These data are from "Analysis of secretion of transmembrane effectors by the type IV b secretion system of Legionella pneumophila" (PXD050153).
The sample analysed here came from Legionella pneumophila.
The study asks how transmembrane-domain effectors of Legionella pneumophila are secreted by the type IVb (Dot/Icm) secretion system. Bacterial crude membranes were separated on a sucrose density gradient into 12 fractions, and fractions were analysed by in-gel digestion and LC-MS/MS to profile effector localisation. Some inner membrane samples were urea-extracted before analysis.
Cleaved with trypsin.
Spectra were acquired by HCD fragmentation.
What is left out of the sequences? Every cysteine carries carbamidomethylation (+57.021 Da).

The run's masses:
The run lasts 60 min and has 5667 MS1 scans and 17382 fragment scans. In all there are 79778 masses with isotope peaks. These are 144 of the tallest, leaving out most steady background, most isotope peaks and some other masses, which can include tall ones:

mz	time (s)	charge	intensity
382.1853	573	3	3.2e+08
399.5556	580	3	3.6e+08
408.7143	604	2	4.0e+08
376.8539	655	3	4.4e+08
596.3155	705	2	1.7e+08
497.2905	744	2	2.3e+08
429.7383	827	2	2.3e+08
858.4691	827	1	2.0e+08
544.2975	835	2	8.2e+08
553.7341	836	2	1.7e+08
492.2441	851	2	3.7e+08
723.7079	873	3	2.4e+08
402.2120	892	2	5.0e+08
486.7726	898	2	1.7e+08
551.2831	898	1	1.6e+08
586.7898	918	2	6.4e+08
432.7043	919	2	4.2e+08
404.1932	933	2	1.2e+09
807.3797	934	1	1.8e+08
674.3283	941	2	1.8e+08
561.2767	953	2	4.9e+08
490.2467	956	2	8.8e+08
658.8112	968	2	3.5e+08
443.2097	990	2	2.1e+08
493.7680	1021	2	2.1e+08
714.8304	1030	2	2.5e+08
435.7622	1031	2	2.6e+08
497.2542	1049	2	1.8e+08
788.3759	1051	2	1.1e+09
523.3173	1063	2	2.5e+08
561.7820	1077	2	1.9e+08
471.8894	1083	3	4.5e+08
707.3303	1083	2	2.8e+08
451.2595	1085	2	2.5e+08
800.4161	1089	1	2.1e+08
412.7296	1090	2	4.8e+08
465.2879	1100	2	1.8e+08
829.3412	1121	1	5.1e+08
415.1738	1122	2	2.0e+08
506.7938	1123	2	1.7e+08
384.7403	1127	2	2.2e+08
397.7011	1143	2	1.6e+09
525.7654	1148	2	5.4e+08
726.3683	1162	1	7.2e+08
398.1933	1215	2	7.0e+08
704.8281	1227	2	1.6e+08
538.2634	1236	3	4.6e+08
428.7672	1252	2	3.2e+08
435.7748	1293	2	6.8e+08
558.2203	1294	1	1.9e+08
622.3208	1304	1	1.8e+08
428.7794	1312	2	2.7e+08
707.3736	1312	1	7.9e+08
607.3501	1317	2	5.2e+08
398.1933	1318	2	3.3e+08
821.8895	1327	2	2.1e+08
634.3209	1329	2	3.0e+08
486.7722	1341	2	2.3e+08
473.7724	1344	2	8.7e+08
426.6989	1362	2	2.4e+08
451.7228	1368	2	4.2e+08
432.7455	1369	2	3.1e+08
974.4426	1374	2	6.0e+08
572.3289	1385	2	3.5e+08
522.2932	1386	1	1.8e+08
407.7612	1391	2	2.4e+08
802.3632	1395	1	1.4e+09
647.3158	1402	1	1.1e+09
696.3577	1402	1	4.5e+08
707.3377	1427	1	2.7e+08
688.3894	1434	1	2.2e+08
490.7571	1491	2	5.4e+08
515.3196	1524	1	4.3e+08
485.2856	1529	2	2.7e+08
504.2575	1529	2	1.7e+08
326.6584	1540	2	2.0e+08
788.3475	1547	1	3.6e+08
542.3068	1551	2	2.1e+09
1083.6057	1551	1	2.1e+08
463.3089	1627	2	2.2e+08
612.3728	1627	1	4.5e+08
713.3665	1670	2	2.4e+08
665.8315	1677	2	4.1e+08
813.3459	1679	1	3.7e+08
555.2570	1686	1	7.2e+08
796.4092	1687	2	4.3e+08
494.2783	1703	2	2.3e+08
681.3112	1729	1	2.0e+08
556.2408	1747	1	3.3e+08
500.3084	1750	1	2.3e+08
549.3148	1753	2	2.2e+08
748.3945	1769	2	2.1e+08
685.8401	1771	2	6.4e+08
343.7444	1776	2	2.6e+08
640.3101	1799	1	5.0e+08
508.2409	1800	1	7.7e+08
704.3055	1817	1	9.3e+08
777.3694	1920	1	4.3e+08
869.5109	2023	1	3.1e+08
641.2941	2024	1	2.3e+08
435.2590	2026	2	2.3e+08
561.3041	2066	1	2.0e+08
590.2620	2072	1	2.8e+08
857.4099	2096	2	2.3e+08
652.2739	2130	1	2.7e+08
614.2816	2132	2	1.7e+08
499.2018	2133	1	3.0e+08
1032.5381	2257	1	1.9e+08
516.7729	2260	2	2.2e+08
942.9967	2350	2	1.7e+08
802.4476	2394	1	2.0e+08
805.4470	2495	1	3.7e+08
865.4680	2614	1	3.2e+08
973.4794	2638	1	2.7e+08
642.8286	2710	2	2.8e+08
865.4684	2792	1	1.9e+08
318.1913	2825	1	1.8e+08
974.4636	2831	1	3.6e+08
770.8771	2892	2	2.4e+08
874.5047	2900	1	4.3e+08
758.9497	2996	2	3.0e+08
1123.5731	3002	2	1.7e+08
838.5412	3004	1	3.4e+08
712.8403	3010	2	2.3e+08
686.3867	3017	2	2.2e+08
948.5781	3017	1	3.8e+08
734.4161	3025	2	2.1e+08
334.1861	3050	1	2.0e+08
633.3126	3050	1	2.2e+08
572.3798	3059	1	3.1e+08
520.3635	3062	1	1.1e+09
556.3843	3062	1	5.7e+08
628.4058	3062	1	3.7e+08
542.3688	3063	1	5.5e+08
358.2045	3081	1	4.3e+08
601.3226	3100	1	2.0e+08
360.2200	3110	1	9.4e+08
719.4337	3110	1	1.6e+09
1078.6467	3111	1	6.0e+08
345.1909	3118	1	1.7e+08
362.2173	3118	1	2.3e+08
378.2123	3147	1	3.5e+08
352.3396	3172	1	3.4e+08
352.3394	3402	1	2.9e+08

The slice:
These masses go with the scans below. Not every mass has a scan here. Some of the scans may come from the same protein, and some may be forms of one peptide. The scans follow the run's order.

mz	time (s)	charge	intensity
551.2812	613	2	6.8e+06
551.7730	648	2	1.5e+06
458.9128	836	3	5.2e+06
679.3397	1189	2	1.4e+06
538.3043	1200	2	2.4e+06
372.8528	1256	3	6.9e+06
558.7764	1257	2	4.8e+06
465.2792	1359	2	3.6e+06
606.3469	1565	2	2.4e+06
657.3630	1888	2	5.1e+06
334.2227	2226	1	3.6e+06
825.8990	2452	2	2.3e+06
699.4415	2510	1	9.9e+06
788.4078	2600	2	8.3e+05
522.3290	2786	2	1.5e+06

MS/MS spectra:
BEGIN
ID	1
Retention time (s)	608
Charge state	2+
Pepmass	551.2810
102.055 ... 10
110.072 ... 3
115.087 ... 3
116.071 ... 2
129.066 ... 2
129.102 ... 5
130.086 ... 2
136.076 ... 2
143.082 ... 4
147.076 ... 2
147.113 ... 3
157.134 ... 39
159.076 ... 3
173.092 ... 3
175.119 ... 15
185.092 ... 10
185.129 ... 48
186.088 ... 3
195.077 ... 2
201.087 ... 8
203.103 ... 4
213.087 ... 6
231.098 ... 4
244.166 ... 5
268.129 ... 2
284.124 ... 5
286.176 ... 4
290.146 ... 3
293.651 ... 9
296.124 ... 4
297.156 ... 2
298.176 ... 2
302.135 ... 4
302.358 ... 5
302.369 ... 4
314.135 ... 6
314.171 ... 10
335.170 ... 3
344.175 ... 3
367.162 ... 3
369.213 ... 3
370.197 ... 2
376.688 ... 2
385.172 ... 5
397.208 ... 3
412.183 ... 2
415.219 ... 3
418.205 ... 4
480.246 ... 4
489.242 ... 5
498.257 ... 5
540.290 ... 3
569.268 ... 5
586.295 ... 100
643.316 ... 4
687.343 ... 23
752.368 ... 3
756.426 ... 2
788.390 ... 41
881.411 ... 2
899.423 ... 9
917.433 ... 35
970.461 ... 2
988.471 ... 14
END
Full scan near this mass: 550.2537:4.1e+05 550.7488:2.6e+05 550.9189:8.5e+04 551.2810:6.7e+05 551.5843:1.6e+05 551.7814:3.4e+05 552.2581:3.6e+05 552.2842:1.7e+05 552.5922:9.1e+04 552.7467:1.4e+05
Peptide: LAETTPAQDR - 99%
From: Uncharacterized protein (JBJ86_13620, A0AAN5PJ70)
Marked peaks:
* 175.12 = y1 +R
* 290.15 = y2 +D
* 418.21 = y3 +Q
* 489.24 = y4 +A
* 586.30 = y5 +P
* 293.65 = y5 2+
* 687.34 = y6 +T
* 344.18 = y6 2+
* 788.39 = y7 +T
* 917.43 = y8 +E
* 988.47 = y9 +A
* 185.13 = b2 +LA
* 314.17 = b3 +E
* 415.22 = b4 +T
* 569.27 = y5-NH3
* 335.17 = y6-H2O 2+
* 899.42 = y8-H2O
* 970.46 = y9-H2O
* 397.21 = b4-H2O
* 498.26 = b5-H2O
* 157.13 = a2
* 286.18 = a3
* 173.09 = int AE-CO
* 185.09 = int TT-H2O
* 201.09 = int AE
* 203.10 = int TT
* 213.09 = int ET-H2O
* 231.10 = int ET
* 284.12 = int AET-H2O
* 297.16 = int PAQ
* 302.14 = int AET
* 412.18 = int PAQD
* 102.06 = immonium E

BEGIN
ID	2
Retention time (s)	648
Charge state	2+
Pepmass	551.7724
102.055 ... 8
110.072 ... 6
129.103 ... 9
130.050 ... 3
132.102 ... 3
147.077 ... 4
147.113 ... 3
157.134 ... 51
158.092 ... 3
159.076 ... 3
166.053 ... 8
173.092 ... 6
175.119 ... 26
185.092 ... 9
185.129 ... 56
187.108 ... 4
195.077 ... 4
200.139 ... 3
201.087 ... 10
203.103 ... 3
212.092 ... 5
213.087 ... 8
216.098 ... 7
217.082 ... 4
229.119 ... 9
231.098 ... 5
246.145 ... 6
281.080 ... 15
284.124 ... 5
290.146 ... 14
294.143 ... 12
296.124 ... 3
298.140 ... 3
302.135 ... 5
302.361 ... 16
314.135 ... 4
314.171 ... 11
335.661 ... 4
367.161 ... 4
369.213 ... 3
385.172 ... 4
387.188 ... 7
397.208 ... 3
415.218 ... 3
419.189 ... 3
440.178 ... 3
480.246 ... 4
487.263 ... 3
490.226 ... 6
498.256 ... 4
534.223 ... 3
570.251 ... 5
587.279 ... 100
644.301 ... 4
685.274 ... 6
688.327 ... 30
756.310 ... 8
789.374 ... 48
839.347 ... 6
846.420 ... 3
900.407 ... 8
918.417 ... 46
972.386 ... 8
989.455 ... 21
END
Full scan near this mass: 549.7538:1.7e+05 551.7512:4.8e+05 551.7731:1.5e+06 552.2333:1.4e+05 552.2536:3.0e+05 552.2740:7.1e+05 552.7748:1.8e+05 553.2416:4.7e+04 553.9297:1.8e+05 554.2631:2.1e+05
Against scan 1, the neutral mass is about 0.98 Da heavier. Shared peaks include scan 1's b2, b3, b4, y1 and y2. Moved by the same mass, divided by the ion's charge: scan 1's y3 to 419.19, y4 to 490.23, y5 to 587.28, y5 2+ to 294.14, y6 to 688.33.
Peptide: LAETTPAQ[+0.9840]DR - 99%
From: Uncharacterized protein (JBJ86_13620, A0AAN5PJ70)
Marked peaks:
* 175.12 = y1 +R
* 290.15 = y2 +D
* 419.19 = y3 +Q[+0.9840]
* 490.23 = y4 +A
* 587.28 = y5 +P
* 294.14 = y5 2+
* 688.33 = y6 +T
* 789.37 = y7 +T
* 918.42 = y8 +E
* 989.46 = y9 +A
* 185.13 = b2 +LA
* 314.17 = b3 +E
* 415.22 = b4 +T
* 158.09 = y1-NH3
* 570.25 = y5-NH3
* 335.66 = y6-H2O 2+
* 900.41 = y8-H2O
* 397.21 = b4-H2O
* 498.26 = b5-H2O
* 157.13 = a2
* 173.09 = int AE-CO
* 185.09 = int TT-H2O
* 201.09 = int AE
* 203.10 = int TT
* 213.09 = int ET-H2O
* 231.10 = int ET
* 284.12 = int AET-H2O
* 298.14 = int PAQ[+0.9840]
* 302.14 = int AET
* 102.06 = immonium E

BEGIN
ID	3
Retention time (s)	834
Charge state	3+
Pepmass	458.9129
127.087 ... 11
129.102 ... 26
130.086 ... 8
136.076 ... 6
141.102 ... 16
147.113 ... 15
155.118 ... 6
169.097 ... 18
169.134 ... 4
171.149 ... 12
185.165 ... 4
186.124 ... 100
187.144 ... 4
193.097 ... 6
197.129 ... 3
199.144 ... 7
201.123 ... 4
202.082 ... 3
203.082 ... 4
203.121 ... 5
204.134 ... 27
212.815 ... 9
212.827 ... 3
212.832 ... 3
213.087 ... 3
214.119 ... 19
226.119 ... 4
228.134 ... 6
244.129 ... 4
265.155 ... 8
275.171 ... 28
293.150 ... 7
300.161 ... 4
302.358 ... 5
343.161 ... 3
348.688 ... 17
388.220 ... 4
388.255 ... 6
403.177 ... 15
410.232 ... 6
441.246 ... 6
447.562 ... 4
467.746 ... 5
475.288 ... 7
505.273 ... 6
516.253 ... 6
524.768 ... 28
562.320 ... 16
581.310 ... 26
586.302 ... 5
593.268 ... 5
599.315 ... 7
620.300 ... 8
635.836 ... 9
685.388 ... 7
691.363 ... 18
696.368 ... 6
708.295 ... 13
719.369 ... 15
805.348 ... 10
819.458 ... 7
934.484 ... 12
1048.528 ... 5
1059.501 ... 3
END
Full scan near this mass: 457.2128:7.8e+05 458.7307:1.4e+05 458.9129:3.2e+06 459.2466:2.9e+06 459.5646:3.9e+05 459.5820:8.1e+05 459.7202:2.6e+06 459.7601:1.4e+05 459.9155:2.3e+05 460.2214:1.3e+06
Peptide: NVINDKESSIAGK - 99%
From: Uncharacterized protein (JBJ86_13620, A0AAN5PJ70)
Marked peaks:
* 147.11 = y1 +K
* 204.13 = y2 +G
* 275.17 = y3 +A
* 388.26 = y4 +I
* 475.29 = y5 +S
* 562.32 = y6 +S
* 691.36 = y7 +E
* 819.46 = y8 +K
* 410.23 = y8 2+
* 934.48 = y9 +D
* 467.75 = y9 2+
* 1048.53 = y10 +N
* 524.77 = y10 2+
* 581.31 = y11 2+ +I
* 214.12 = b2 +NV
* 441.25 = b4 +IN
* 586.30 = b11 2+
* 129.10 = y1-H2O
* 130.09 = y1-NH3
* 516.25 = y10-NH3 2+
* 186.12 = a2
* 201.12 = int SI
* 228.13 = int IN
* 244.13 = int DK
* 343.16 = int IND

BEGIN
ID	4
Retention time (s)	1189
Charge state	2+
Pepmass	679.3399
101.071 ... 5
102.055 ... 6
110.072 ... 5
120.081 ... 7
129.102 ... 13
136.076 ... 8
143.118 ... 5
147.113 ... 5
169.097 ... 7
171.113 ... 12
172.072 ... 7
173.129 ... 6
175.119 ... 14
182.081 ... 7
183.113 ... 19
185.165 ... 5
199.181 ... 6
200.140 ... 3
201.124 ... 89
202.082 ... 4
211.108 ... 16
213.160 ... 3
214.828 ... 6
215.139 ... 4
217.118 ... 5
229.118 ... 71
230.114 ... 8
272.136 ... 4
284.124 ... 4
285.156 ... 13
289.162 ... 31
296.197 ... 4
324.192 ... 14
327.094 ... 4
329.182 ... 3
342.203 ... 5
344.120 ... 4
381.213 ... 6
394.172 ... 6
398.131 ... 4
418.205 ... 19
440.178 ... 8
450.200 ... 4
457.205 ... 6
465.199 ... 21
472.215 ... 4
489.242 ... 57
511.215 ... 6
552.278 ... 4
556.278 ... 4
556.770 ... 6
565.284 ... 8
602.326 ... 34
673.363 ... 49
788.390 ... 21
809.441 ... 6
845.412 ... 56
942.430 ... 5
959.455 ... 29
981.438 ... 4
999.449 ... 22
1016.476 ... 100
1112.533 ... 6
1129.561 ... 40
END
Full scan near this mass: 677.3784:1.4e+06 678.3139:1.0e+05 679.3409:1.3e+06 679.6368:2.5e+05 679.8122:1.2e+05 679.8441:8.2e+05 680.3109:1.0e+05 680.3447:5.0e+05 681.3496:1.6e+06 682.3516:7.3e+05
Peptide: EVLGNGDALAENR - 99%
From: Uncharacterized protein (JBJ86_13620, A0AAN5PJ70)
Marked peaks:
* 175.12 = y1 +R
* 289.16 = y2 +N
* 418.21 = y3 +E
* 489.24 = y4 +A
* 602.33 = y5 +L
* 673.36 = y6 +A
* 788.39 = y7 +D
* 845.41 = y8 +G
* 959.46 = y9 +N
* 1016.48 = y10 +G
* 1129.56 = y11 +L
* 565.28 = y11 2+
* 229.12 = b2 +EV
* 342.20 = b3 +L
* 272.14 = y2-NH3
* 472.22 = y4-NH3
* 942.43 = y9-NH3
* 999.45 = y10-NH3
* 1112.53 = y11-NH3
* 556.28 = y11-H2O 2+
* 556.77 = y11-NH3 2+
* 211.11 = b2-H2O
* 324.19 = b3-H2O
* 381.21 = b4-H2O
* 552.28 = b6-H2O
* 102.06 = a1
* 201.12 = a2
* 143.12 = int LG-CO
* 171.11 = int LG
* 172.07 = int GN
* 185.17 = int VL-CO
* 213.16 = int VL
* 285.16 = int LGN
* 344.12 = int GNGD

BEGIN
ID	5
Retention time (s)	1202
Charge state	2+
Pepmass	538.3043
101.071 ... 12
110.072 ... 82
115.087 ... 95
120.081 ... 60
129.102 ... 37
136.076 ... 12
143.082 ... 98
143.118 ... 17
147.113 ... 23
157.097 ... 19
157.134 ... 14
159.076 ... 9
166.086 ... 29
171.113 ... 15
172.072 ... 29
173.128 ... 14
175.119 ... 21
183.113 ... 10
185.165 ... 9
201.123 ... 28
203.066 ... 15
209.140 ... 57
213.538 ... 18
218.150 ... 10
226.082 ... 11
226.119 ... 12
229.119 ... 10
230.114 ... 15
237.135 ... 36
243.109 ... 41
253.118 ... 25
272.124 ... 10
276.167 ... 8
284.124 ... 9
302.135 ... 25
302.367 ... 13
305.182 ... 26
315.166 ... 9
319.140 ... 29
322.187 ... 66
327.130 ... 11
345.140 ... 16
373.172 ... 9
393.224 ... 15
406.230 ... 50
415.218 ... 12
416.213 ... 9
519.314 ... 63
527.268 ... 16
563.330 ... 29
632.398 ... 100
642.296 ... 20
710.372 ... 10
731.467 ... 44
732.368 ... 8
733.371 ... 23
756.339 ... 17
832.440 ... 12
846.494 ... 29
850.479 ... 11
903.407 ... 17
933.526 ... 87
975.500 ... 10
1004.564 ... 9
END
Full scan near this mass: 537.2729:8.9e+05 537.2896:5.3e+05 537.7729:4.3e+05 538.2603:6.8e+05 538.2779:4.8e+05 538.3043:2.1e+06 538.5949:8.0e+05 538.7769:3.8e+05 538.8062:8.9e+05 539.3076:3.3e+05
Peptide: AASDVILTSAK - 99%
From: Riboflavin biosynthesis protein RibD (ribD, A0A378K4W8)
Marked peaks:
* 147.11 = y1 +K
* 218.15 = y2 +A
* 305.18 = y3 +S
* 406.23 = y4 +T
* 519.31 = y5 +L
* 632.40 = y6 +I
* 731.47 = y7 +V
* 846.49 = y8 +D
* 933.53 = y9 +S
* 1004.56 = y10 +A
* 143.08 = b2 +AA
* 230.11 = b3 +S
* 345.14 = b4 +D
* 129.10 = y1-H2O
* 201.12 = y2-NH3
* 327.13 = b4-H2O
* 115.09 = a2
* 159.08 = int AS
* 203.07 = int SD
* 284.12 = int SDV-H2O
* 302.14 = int SDV
* 373.17 = int ASDV
* 415.22 = int SDVI

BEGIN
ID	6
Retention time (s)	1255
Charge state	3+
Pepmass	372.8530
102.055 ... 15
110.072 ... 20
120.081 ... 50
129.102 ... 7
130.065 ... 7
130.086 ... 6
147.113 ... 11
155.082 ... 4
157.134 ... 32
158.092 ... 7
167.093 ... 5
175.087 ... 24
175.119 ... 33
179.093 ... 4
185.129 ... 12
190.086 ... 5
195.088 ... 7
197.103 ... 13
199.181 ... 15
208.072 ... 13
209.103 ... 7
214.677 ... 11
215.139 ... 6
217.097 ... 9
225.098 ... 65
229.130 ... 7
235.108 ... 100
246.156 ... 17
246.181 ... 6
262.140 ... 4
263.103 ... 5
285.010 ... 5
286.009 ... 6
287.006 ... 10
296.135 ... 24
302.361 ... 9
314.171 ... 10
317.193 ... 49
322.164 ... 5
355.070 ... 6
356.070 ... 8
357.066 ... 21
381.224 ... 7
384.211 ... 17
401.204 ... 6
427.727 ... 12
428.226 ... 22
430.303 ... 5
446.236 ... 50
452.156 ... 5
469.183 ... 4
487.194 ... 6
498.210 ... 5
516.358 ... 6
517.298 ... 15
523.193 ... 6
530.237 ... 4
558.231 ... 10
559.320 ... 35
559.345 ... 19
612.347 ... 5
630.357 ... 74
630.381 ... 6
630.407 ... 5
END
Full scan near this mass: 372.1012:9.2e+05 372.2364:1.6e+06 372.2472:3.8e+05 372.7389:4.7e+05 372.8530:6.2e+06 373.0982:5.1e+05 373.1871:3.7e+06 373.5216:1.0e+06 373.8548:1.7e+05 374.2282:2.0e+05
Peptide: DFSHAIEAAR - 99%
From: Uncharacterized protein (JBJ86_13620, A0AAN5PJ70)
Marked peaks:
* 175.12 = y1 +R
* 246.16 = y2 +A
* 317.19 = y3 +A
* 446.24 = y4 +E
* 559.32 = y5 +I
* 630.36 = y6 +A
* 384.21 = y7 2+ +H
* 427.73 = y8 2+ +S
* 263.10 = b2 +DF
* 487.19 = b4 +SH
* 558.23 = b5 +A
* 158.09 = y1-NH3
* 229.13 = y2-NH3
* 428.23 = y4-H2O
* 612.35 = y6-H2O
* 469.18 = b4-H2O
* 235.11 = a2
* 530.24 = a5
* 157.13 = int AI-CO
* 185.13 = int AI
* 197.10 = int SH-CO
* 209.10 = int HA
* 225.10 = int SH
* 296.14 = int SHA
* 314.17 = int AIE
* 102.06 = immonium E
* 110.07 = immonium H
* 120.08 = immonium F

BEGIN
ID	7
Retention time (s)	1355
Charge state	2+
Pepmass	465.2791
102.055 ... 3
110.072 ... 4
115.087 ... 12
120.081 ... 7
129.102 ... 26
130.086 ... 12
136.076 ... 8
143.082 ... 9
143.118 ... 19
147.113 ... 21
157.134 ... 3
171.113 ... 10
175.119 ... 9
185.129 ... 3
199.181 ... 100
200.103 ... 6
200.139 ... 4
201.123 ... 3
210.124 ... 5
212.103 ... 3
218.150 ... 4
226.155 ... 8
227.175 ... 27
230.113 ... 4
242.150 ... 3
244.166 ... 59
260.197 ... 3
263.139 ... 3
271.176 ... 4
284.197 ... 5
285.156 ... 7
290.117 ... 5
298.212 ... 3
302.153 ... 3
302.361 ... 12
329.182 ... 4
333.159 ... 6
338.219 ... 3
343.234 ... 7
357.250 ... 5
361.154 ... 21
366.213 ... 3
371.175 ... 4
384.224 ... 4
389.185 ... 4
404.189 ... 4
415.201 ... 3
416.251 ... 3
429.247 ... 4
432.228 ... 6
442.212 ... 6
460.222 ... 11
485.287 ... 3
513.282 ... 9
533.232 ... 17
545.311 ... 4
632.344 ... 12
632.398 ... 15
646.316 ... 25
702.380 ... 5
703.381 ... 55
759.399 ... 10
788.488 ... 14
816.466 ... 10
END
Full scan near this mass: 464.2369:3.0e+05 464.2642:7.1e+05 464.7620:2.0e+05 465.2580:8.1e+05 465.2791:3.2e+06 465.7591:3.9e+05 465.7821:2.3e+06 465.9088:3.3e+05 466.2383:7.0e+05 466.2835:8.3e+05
Peptide: IIASAMVPK - 99%
From: Uncharacterized protein (JBJ86_13620, A0AAN5PJ70)
Marked peaks:
* 147.11 = y1 +K
* 244.17 = y2 +P
* 343.23 = y3 +V
* 545.31 = y5 +AM
* 632.34 = y6 +S
* 703.38 = y7 +A
* 816.47 = y8 +I
* 227.18 = b2 +II
* 298.21 = b3 +A
* 129.10 = y1-H2O
* 130.09 = y1-NH3
* 226.16 = y2-H2O
* 199.18 = a2
* 157.13 = int IA-CO
* 185.13 = int IA
* 212.10 = int ASA-H2O
* 230.11 = int ASA
* 290.12 = int SAM
* 302.15 = int AMV
* 361.15 = int ASAM
* 389.19 = int SAMV

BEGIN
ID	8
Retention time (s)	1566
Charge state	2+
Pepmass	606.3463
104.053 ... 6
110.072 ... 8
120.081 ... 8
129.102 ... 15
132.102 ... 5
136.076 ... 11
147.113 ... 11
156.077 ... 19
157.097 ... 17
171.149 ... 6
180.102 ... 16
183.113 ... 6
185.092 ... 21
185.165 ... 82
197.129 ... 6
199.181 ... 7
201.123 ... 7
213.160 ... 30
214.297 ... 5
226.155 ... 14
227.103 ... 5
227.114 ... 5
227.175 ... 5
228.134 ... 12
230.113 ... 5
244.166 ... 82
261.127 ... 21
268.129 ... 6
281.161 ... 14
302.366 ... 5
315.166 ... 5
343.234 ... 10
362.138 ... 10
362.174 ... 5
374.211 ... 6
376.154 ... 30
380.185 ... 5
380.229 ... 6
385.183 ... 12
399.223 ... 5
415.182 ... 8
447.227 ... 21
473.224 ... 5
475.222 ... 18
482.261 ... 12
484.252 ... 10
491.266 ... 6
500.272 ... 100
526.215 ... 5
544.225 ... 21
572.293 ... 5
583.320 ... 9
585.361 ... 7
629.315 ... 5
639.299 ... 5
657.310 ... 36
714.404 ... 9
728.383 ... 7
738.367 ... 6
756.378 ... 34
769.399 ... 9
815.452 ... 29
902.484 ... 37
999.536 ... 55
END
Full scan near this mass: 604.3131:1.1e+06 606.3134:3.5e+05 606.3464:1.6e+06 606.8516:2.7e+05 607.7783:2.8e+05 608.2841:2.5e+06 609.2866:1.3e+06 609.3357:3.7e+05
Peptide: VLPSTEEIVPK - 99%
From: Uncharacterized protein (JBJ86_13620, A0AAN5PJ70)
Marked peaks:
* 147.11 = y1 +K
* 244.17 = y2 +P
* 343.23 = y3 +V
* 585.36 = y5 +EI
* 714.40 = y6 +E
* 815.45 = y7 +T
* 902.48 = y8 +S
* 999.54 = y9 +P
* 500.27 = y9 2+
* 213.16 = b2 +VL
* 756.38 = b7
* 129.10 = y1-H2O
* 226.16 = y2-H2O
* 399.22 = y7-H2O 2+
* 491.27 = y9-H2O 2+
* 738.37 = b7-H2O
* 185.17 = a2
* 728.38 = a7
* 157.10 = int PS-CO
* 185.09 = int PS
* 197.13 = int VP
* 415.18 = int PSTE
* 473.22 = int TEEI
* 544.23 = int PSTEE
* 657.31 = int PSTEEI

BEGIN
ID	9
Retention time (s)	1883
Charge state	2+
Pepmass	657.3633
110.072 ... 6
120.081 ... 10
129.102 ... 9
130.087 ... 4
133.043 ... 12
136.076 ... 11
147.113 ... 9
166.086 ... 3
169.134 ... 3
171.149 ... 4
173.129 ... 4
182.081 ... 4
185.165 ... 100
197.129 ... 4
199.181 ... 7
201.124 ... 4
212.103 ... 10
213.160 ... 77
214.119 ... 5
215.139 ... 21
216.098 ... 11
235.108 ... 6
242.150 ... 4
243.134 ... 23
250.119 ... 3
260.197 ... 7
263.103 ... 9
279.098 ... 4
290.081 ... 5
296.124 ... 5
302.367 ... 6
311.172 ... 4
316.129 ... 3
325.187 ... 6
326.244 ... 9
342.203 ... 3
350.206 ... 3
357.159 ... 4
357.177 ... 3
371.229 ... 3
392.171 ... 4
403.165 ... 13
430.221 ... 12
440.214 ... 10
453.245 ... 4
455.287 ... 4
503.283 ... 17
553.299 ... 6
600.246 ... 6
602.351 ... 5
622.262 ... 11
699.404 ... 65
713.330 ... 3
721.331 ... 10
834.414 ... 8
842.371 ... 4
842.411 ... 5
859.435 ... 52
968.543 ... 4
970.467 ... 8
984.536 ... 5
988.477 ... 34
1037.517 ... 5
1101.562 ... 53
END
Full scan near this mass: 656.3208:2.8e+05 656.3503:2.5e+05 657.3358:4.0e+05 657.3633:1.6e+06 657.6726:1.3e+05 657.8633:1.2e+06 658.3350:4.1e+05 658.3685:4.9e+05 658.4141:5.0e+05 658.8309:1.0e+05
Peptide: LVLECPVNELK - 99%
From: Uncharacterized protein (JBJ86_13620, A0AAN5PJ70)
Marked peaks:
* 147.11 = y1 +K
* 260.20 = y2 +L
* 503.28 = y4 +NE
* 602.35 = y5 +V
* 699.40 = y6 +P
* 350.21 = y6 2+
* 859.44 = y7 +C
* 430.22 = y7 2+
* 988.48 = y8 +E
* 1101.56 = y9 +L
* 213.16 = b2 +LV
* 326.24 = b3 +L
* 455.29 = b4 +E
* 129.10 = y1-H2O
* 130.09 = y1-NH3
* 371.23 = y3-H2O
* 842.41 = y7-NH3
* 970.47 = y8-H2O
* 185.17 = a2
* 169.13 = int PV-CO
* 197.13 = int PV
* 214.12 = int VN
* 215.14 = int LE-CO
* 243.13 = int LE
* 290.08 = int EC
* 311.17 = int PVN
* 342.20 = int VLE
* 357.16 = int CPV
* 357.18 = int NEL
* 403.17 = int LEC
* 440.21 = int PVNE
* 553.30 = int PVNEL
* 133.04 = immonium C(cam)

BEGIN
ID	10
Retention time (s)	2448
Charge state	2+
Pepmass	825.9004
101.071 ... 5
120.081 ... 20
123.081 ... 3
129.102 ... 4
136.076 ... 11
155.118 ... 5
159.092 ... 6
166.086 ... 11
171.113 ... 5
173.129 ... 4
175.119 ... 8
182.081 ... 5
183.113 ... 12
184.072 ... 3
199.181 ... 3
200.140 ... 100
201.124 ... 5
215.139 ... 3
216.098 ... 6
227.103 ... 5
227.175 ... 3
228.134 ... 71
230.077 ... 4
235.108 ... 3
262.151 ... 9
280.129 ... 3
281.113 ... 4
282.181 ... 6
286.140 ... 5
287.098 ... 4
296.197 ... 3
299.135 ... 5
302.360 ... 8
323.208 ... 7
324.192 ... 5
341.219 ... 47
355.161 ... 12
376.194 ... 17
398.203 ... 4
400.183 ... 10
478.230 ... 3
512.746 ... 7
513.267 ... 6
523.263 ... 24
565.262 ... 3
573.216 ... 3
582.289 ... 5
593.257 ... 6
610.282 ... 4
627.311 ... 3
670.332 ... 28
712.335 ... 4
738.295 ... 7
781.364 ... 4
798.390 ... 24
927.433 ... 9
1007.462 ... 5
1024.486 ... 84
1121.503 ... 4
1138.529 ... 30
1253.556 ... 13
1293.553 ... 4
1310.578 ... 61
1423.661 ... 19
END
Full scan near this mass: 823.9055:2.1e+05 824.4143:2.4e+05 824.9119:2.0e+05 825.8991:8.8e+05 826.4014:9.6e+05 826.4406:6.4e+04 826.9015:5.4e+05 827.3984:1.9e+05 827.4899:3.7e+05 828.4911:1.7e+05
Peptide: NLLGDNPEQFFNSR - 99%
From: Uncharacterized protein (JBJ86_13620, A0AAN5PJ70)
Marked peaks:
* 175.12 = y1 +R
* 262.15 = y2 +S
* 376.19 = y3 +N
* 523.26 = y4 +F
* 670.33 = y5 +F
* 798.39 = y6 +Q
* 927.43 = y7 +E
* 1024.49 = y8 +P
* 512.75 = y8 2+
* 1138.53 = y9 +N
* 1253.56 = y10 +D
* 1310.58 = y11 +G
* 1423.66 = y12 +L
* 712.34 = y12 2+
* 228.13 = b2 +NL
* 341.22 = b3 +L
* 513.27 = b5 +GD
* 627.31 = b6 +N
* 781.36 = y6-NH3
* 1007.46 = y8-NH3
* 1121.50 = y9-NH3
* 1293.55 = y11-NH3
* 323.21 = b3-H2O
* 324.19 = b3-NH3
* 610.28 = b6-NH3
* 200.14 = a2
* 171.11 = int LG
* 199.18 = int LL-CO
* 227.10 = int PE
* 227.18 = int LL
* 230.08 = int DN
* 286.14 = int LGD
* 287.10 = int GDN
* 355.16 = int PEQ
* 400.18 = int LGDN
* 101.07 = immonium Q
* 120.08 = immonium F

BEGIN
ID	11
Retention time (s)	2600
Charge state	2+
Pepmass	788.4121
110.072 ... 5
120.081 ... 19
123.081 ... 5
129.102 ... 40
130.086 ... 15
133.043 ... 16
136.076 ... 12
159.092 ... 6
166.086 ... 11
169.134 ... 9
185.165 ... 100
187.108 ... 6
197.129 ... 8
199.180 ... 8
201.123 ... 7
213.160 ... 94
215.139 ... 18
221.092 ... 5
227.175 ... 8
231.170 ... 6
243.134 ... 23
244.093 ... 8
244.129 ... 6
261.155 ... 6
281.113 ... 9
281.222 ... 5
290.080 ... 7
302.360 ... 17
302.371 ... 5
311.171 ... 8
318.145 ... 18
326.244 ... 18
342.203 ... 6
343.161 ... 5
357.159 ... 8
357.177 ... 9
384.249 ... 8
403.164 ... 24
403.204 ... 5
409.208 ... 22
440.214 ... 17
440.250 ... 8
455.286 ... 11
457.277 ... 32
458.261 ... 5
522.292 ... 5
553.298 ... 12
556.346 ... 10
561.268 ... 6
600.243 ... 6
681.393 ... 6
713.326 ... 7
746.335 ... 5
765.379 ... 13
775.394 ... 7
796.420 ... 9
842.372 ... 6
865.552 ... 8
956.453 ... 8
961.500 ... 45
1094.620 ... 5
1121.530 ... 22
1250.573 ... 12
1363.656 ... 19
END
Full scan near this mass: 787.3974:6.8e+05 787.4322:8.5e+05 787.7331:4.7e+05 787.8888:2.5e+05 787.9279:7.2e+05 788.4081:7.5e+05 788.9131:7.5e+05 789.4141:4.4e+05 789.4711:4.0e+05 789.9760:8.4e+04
Against scan 9, this peptide measures about 262.10 Da heavier. Recurring here: that scan's b2, b3 and b4. Shifted by that mass: that scan's y1 to 409.21 (y3 here), y2 to 522.29 (y4 here), y4 to 765.38 (y6 here), y6 to 961.50 (y8 here), y7 to 1121.53 (y9 here).
Peptide: LVLECPVNELKDF - 99%
From: Uncharacterized protein (JBJ86_13620, A0AAN5PJ70)
Marked peaks:
* 166.09 = y1 +F
* 281.11 = y2 +D
* 409.21 = y3 +K
* 522.29 = y4 +L
* 765.38 = y6 +NE
* 961.50 = y8 +PV
* 1121.53 = y9 +C
* 561.27 = y9 2+
* 1250.57 = y10 +E
* 1363.66 = y11 +L
* 213.16 = b2 +LV
* 326.24 = b3 +L
* 455.29 = b4 +E
* 185.17 = a2
* 169.13 = int PV-CO
* 197.13 = int PV
* 215.14 = int LE-CO
* 243.13 = int LE
* 244.09 = int NE
* 244.13 = int KD
* 290.08 = int EC
* 311.17 = int PVN
* 342.20 = int VLE
* 343.16 = int VNE
* 357.16 = int CPV
* 357.18 = int NEL
* 403.16 = int LEC
* 440.21 = int PVNE
* 553.30 = int PVNEL
* 681.39 = int PVNELK
* 120.08 = immonium F
* 133.04 = immonium C(cam)

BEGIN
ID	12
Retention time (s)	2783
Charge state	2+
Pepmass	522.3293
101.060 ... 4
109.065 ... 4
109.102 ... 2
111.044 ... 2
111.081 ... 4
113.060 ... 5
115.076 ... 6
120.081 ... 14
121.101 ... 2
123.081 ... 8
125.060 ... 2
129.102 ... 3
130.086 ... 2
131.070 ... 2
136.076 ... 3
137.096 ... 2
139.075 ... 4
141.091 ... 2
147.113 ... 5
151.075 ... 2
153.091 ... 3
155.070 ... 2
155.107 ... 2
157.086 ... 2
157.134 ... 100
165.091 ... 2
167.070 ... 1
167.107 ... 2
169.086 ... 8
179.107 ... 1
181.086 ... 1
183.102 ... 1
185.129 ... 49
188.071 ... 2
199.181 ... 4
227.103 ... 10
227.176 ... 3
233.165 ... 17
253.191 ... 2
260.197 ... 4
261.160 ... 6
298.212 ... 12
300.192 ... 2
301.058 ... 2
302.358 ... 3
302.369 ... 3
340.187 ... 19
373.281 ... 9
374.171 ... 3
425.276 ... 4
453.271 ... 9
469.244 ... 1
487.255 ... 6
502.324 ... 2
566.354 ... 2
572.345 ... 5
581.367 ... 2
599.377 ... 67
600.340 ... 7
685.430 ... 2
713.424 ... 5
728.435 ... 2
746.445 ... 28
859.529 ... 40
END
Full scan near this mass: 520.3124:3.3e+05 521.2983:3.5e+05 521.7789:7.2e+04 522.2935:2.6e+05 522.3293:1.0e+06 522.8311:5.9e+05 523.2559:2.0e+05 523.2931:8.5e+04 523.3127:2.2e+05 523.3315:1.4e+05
Peptide: AILFPELLK - 99%
From: Uncharacterized protein (JBJ86_13620, A0AAN5PJ70)
Marked peaks:
* 147.11 = y1 +K
* 260.20 = y2 +L
* 373.28 = y3 +L
* 502.32 = y4 +E
* 599.38 = y5 +P
* 300.19 = y5 2+
* 746.45 = y6 +F
* 859.53 = y7 +L
* 185.13 = b2 +AI
* 298.21 = b3 +L
* 129.10 = y1-H2O
* 130.09 = y1-NH3
* 581.37 = y5-H2O
* 728.44 = y6-H2O
* 157.13 = a2
* 199.18 = int IL-CO
* 227.10 = int PE
* 227.18 = int IL
* 233.17 = int LF-CO
* 261.16 = int LF
* 340.19 = int PEL
* 374.17 = int FPE
* 453.27 = int PELL
* 487.26 = int LFPE
* 120.08 = immonium F

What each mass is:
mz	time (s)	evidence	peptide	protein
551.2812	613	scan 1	LAETTPAQDR	Uncharacterized protein (A0AAN5PJ70)
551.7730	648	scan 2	LAETTPAQ[+0.9840]DR	Uncharacterized protein (A0AAN5PJ70)
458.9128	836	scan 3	NVINDKESSIAGK	Uncharacterized protein (A0AAN5PJ70)
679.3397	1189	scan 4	EVLGNGDALAENR	Uncharacterized protein (A0AAN5PJ70)
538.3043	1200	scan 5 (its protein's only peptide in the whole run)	AASDVILTSAK	ribD (rests on one peptide)
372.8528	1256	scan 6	DFSHAIEAAR	Uncharacterized protein (A0AAN5PJ70)
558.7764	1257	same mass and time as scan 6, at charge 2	DFSHAIEAAR	Uncharacterized protein (A0AAN5PJ70)
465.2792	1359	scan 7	IIASAMVPK	Uncharacterized protein (A0AAN5PJ70)
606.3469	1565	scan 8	VLPSTEEIVPK	Uncharacterized protein (A0AAN5PJ70)
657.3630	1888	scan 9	LVLECPVNELK	Uncharacterized protein (A0AAN5PJ70)
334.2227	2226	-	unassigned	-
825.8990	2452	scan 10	NLLGDNPEQFFNSR	Uncharacterized protein (A0AAN5PJ70)
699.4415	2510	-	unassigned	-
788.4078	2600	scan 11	LVLECPVNELKDF	Uncharacterized protein (A0AAN5PJ70)
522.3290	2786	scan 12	AILFPELLK	Uncharacterized protein (A0AAN5PJ70)

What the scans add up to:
- Scans 1, 2, 3, 4, 6, 7, 8, 9, 10, 11 and 12: 10 peptides of Uncharacterized protein (JBJ86_13620, A0AAN5PJ70). These scans cover residues 16-28, 46-66, 136-145, 206-218, 262-275, 286-294, 335-343 and 355-365 of its 419 residues.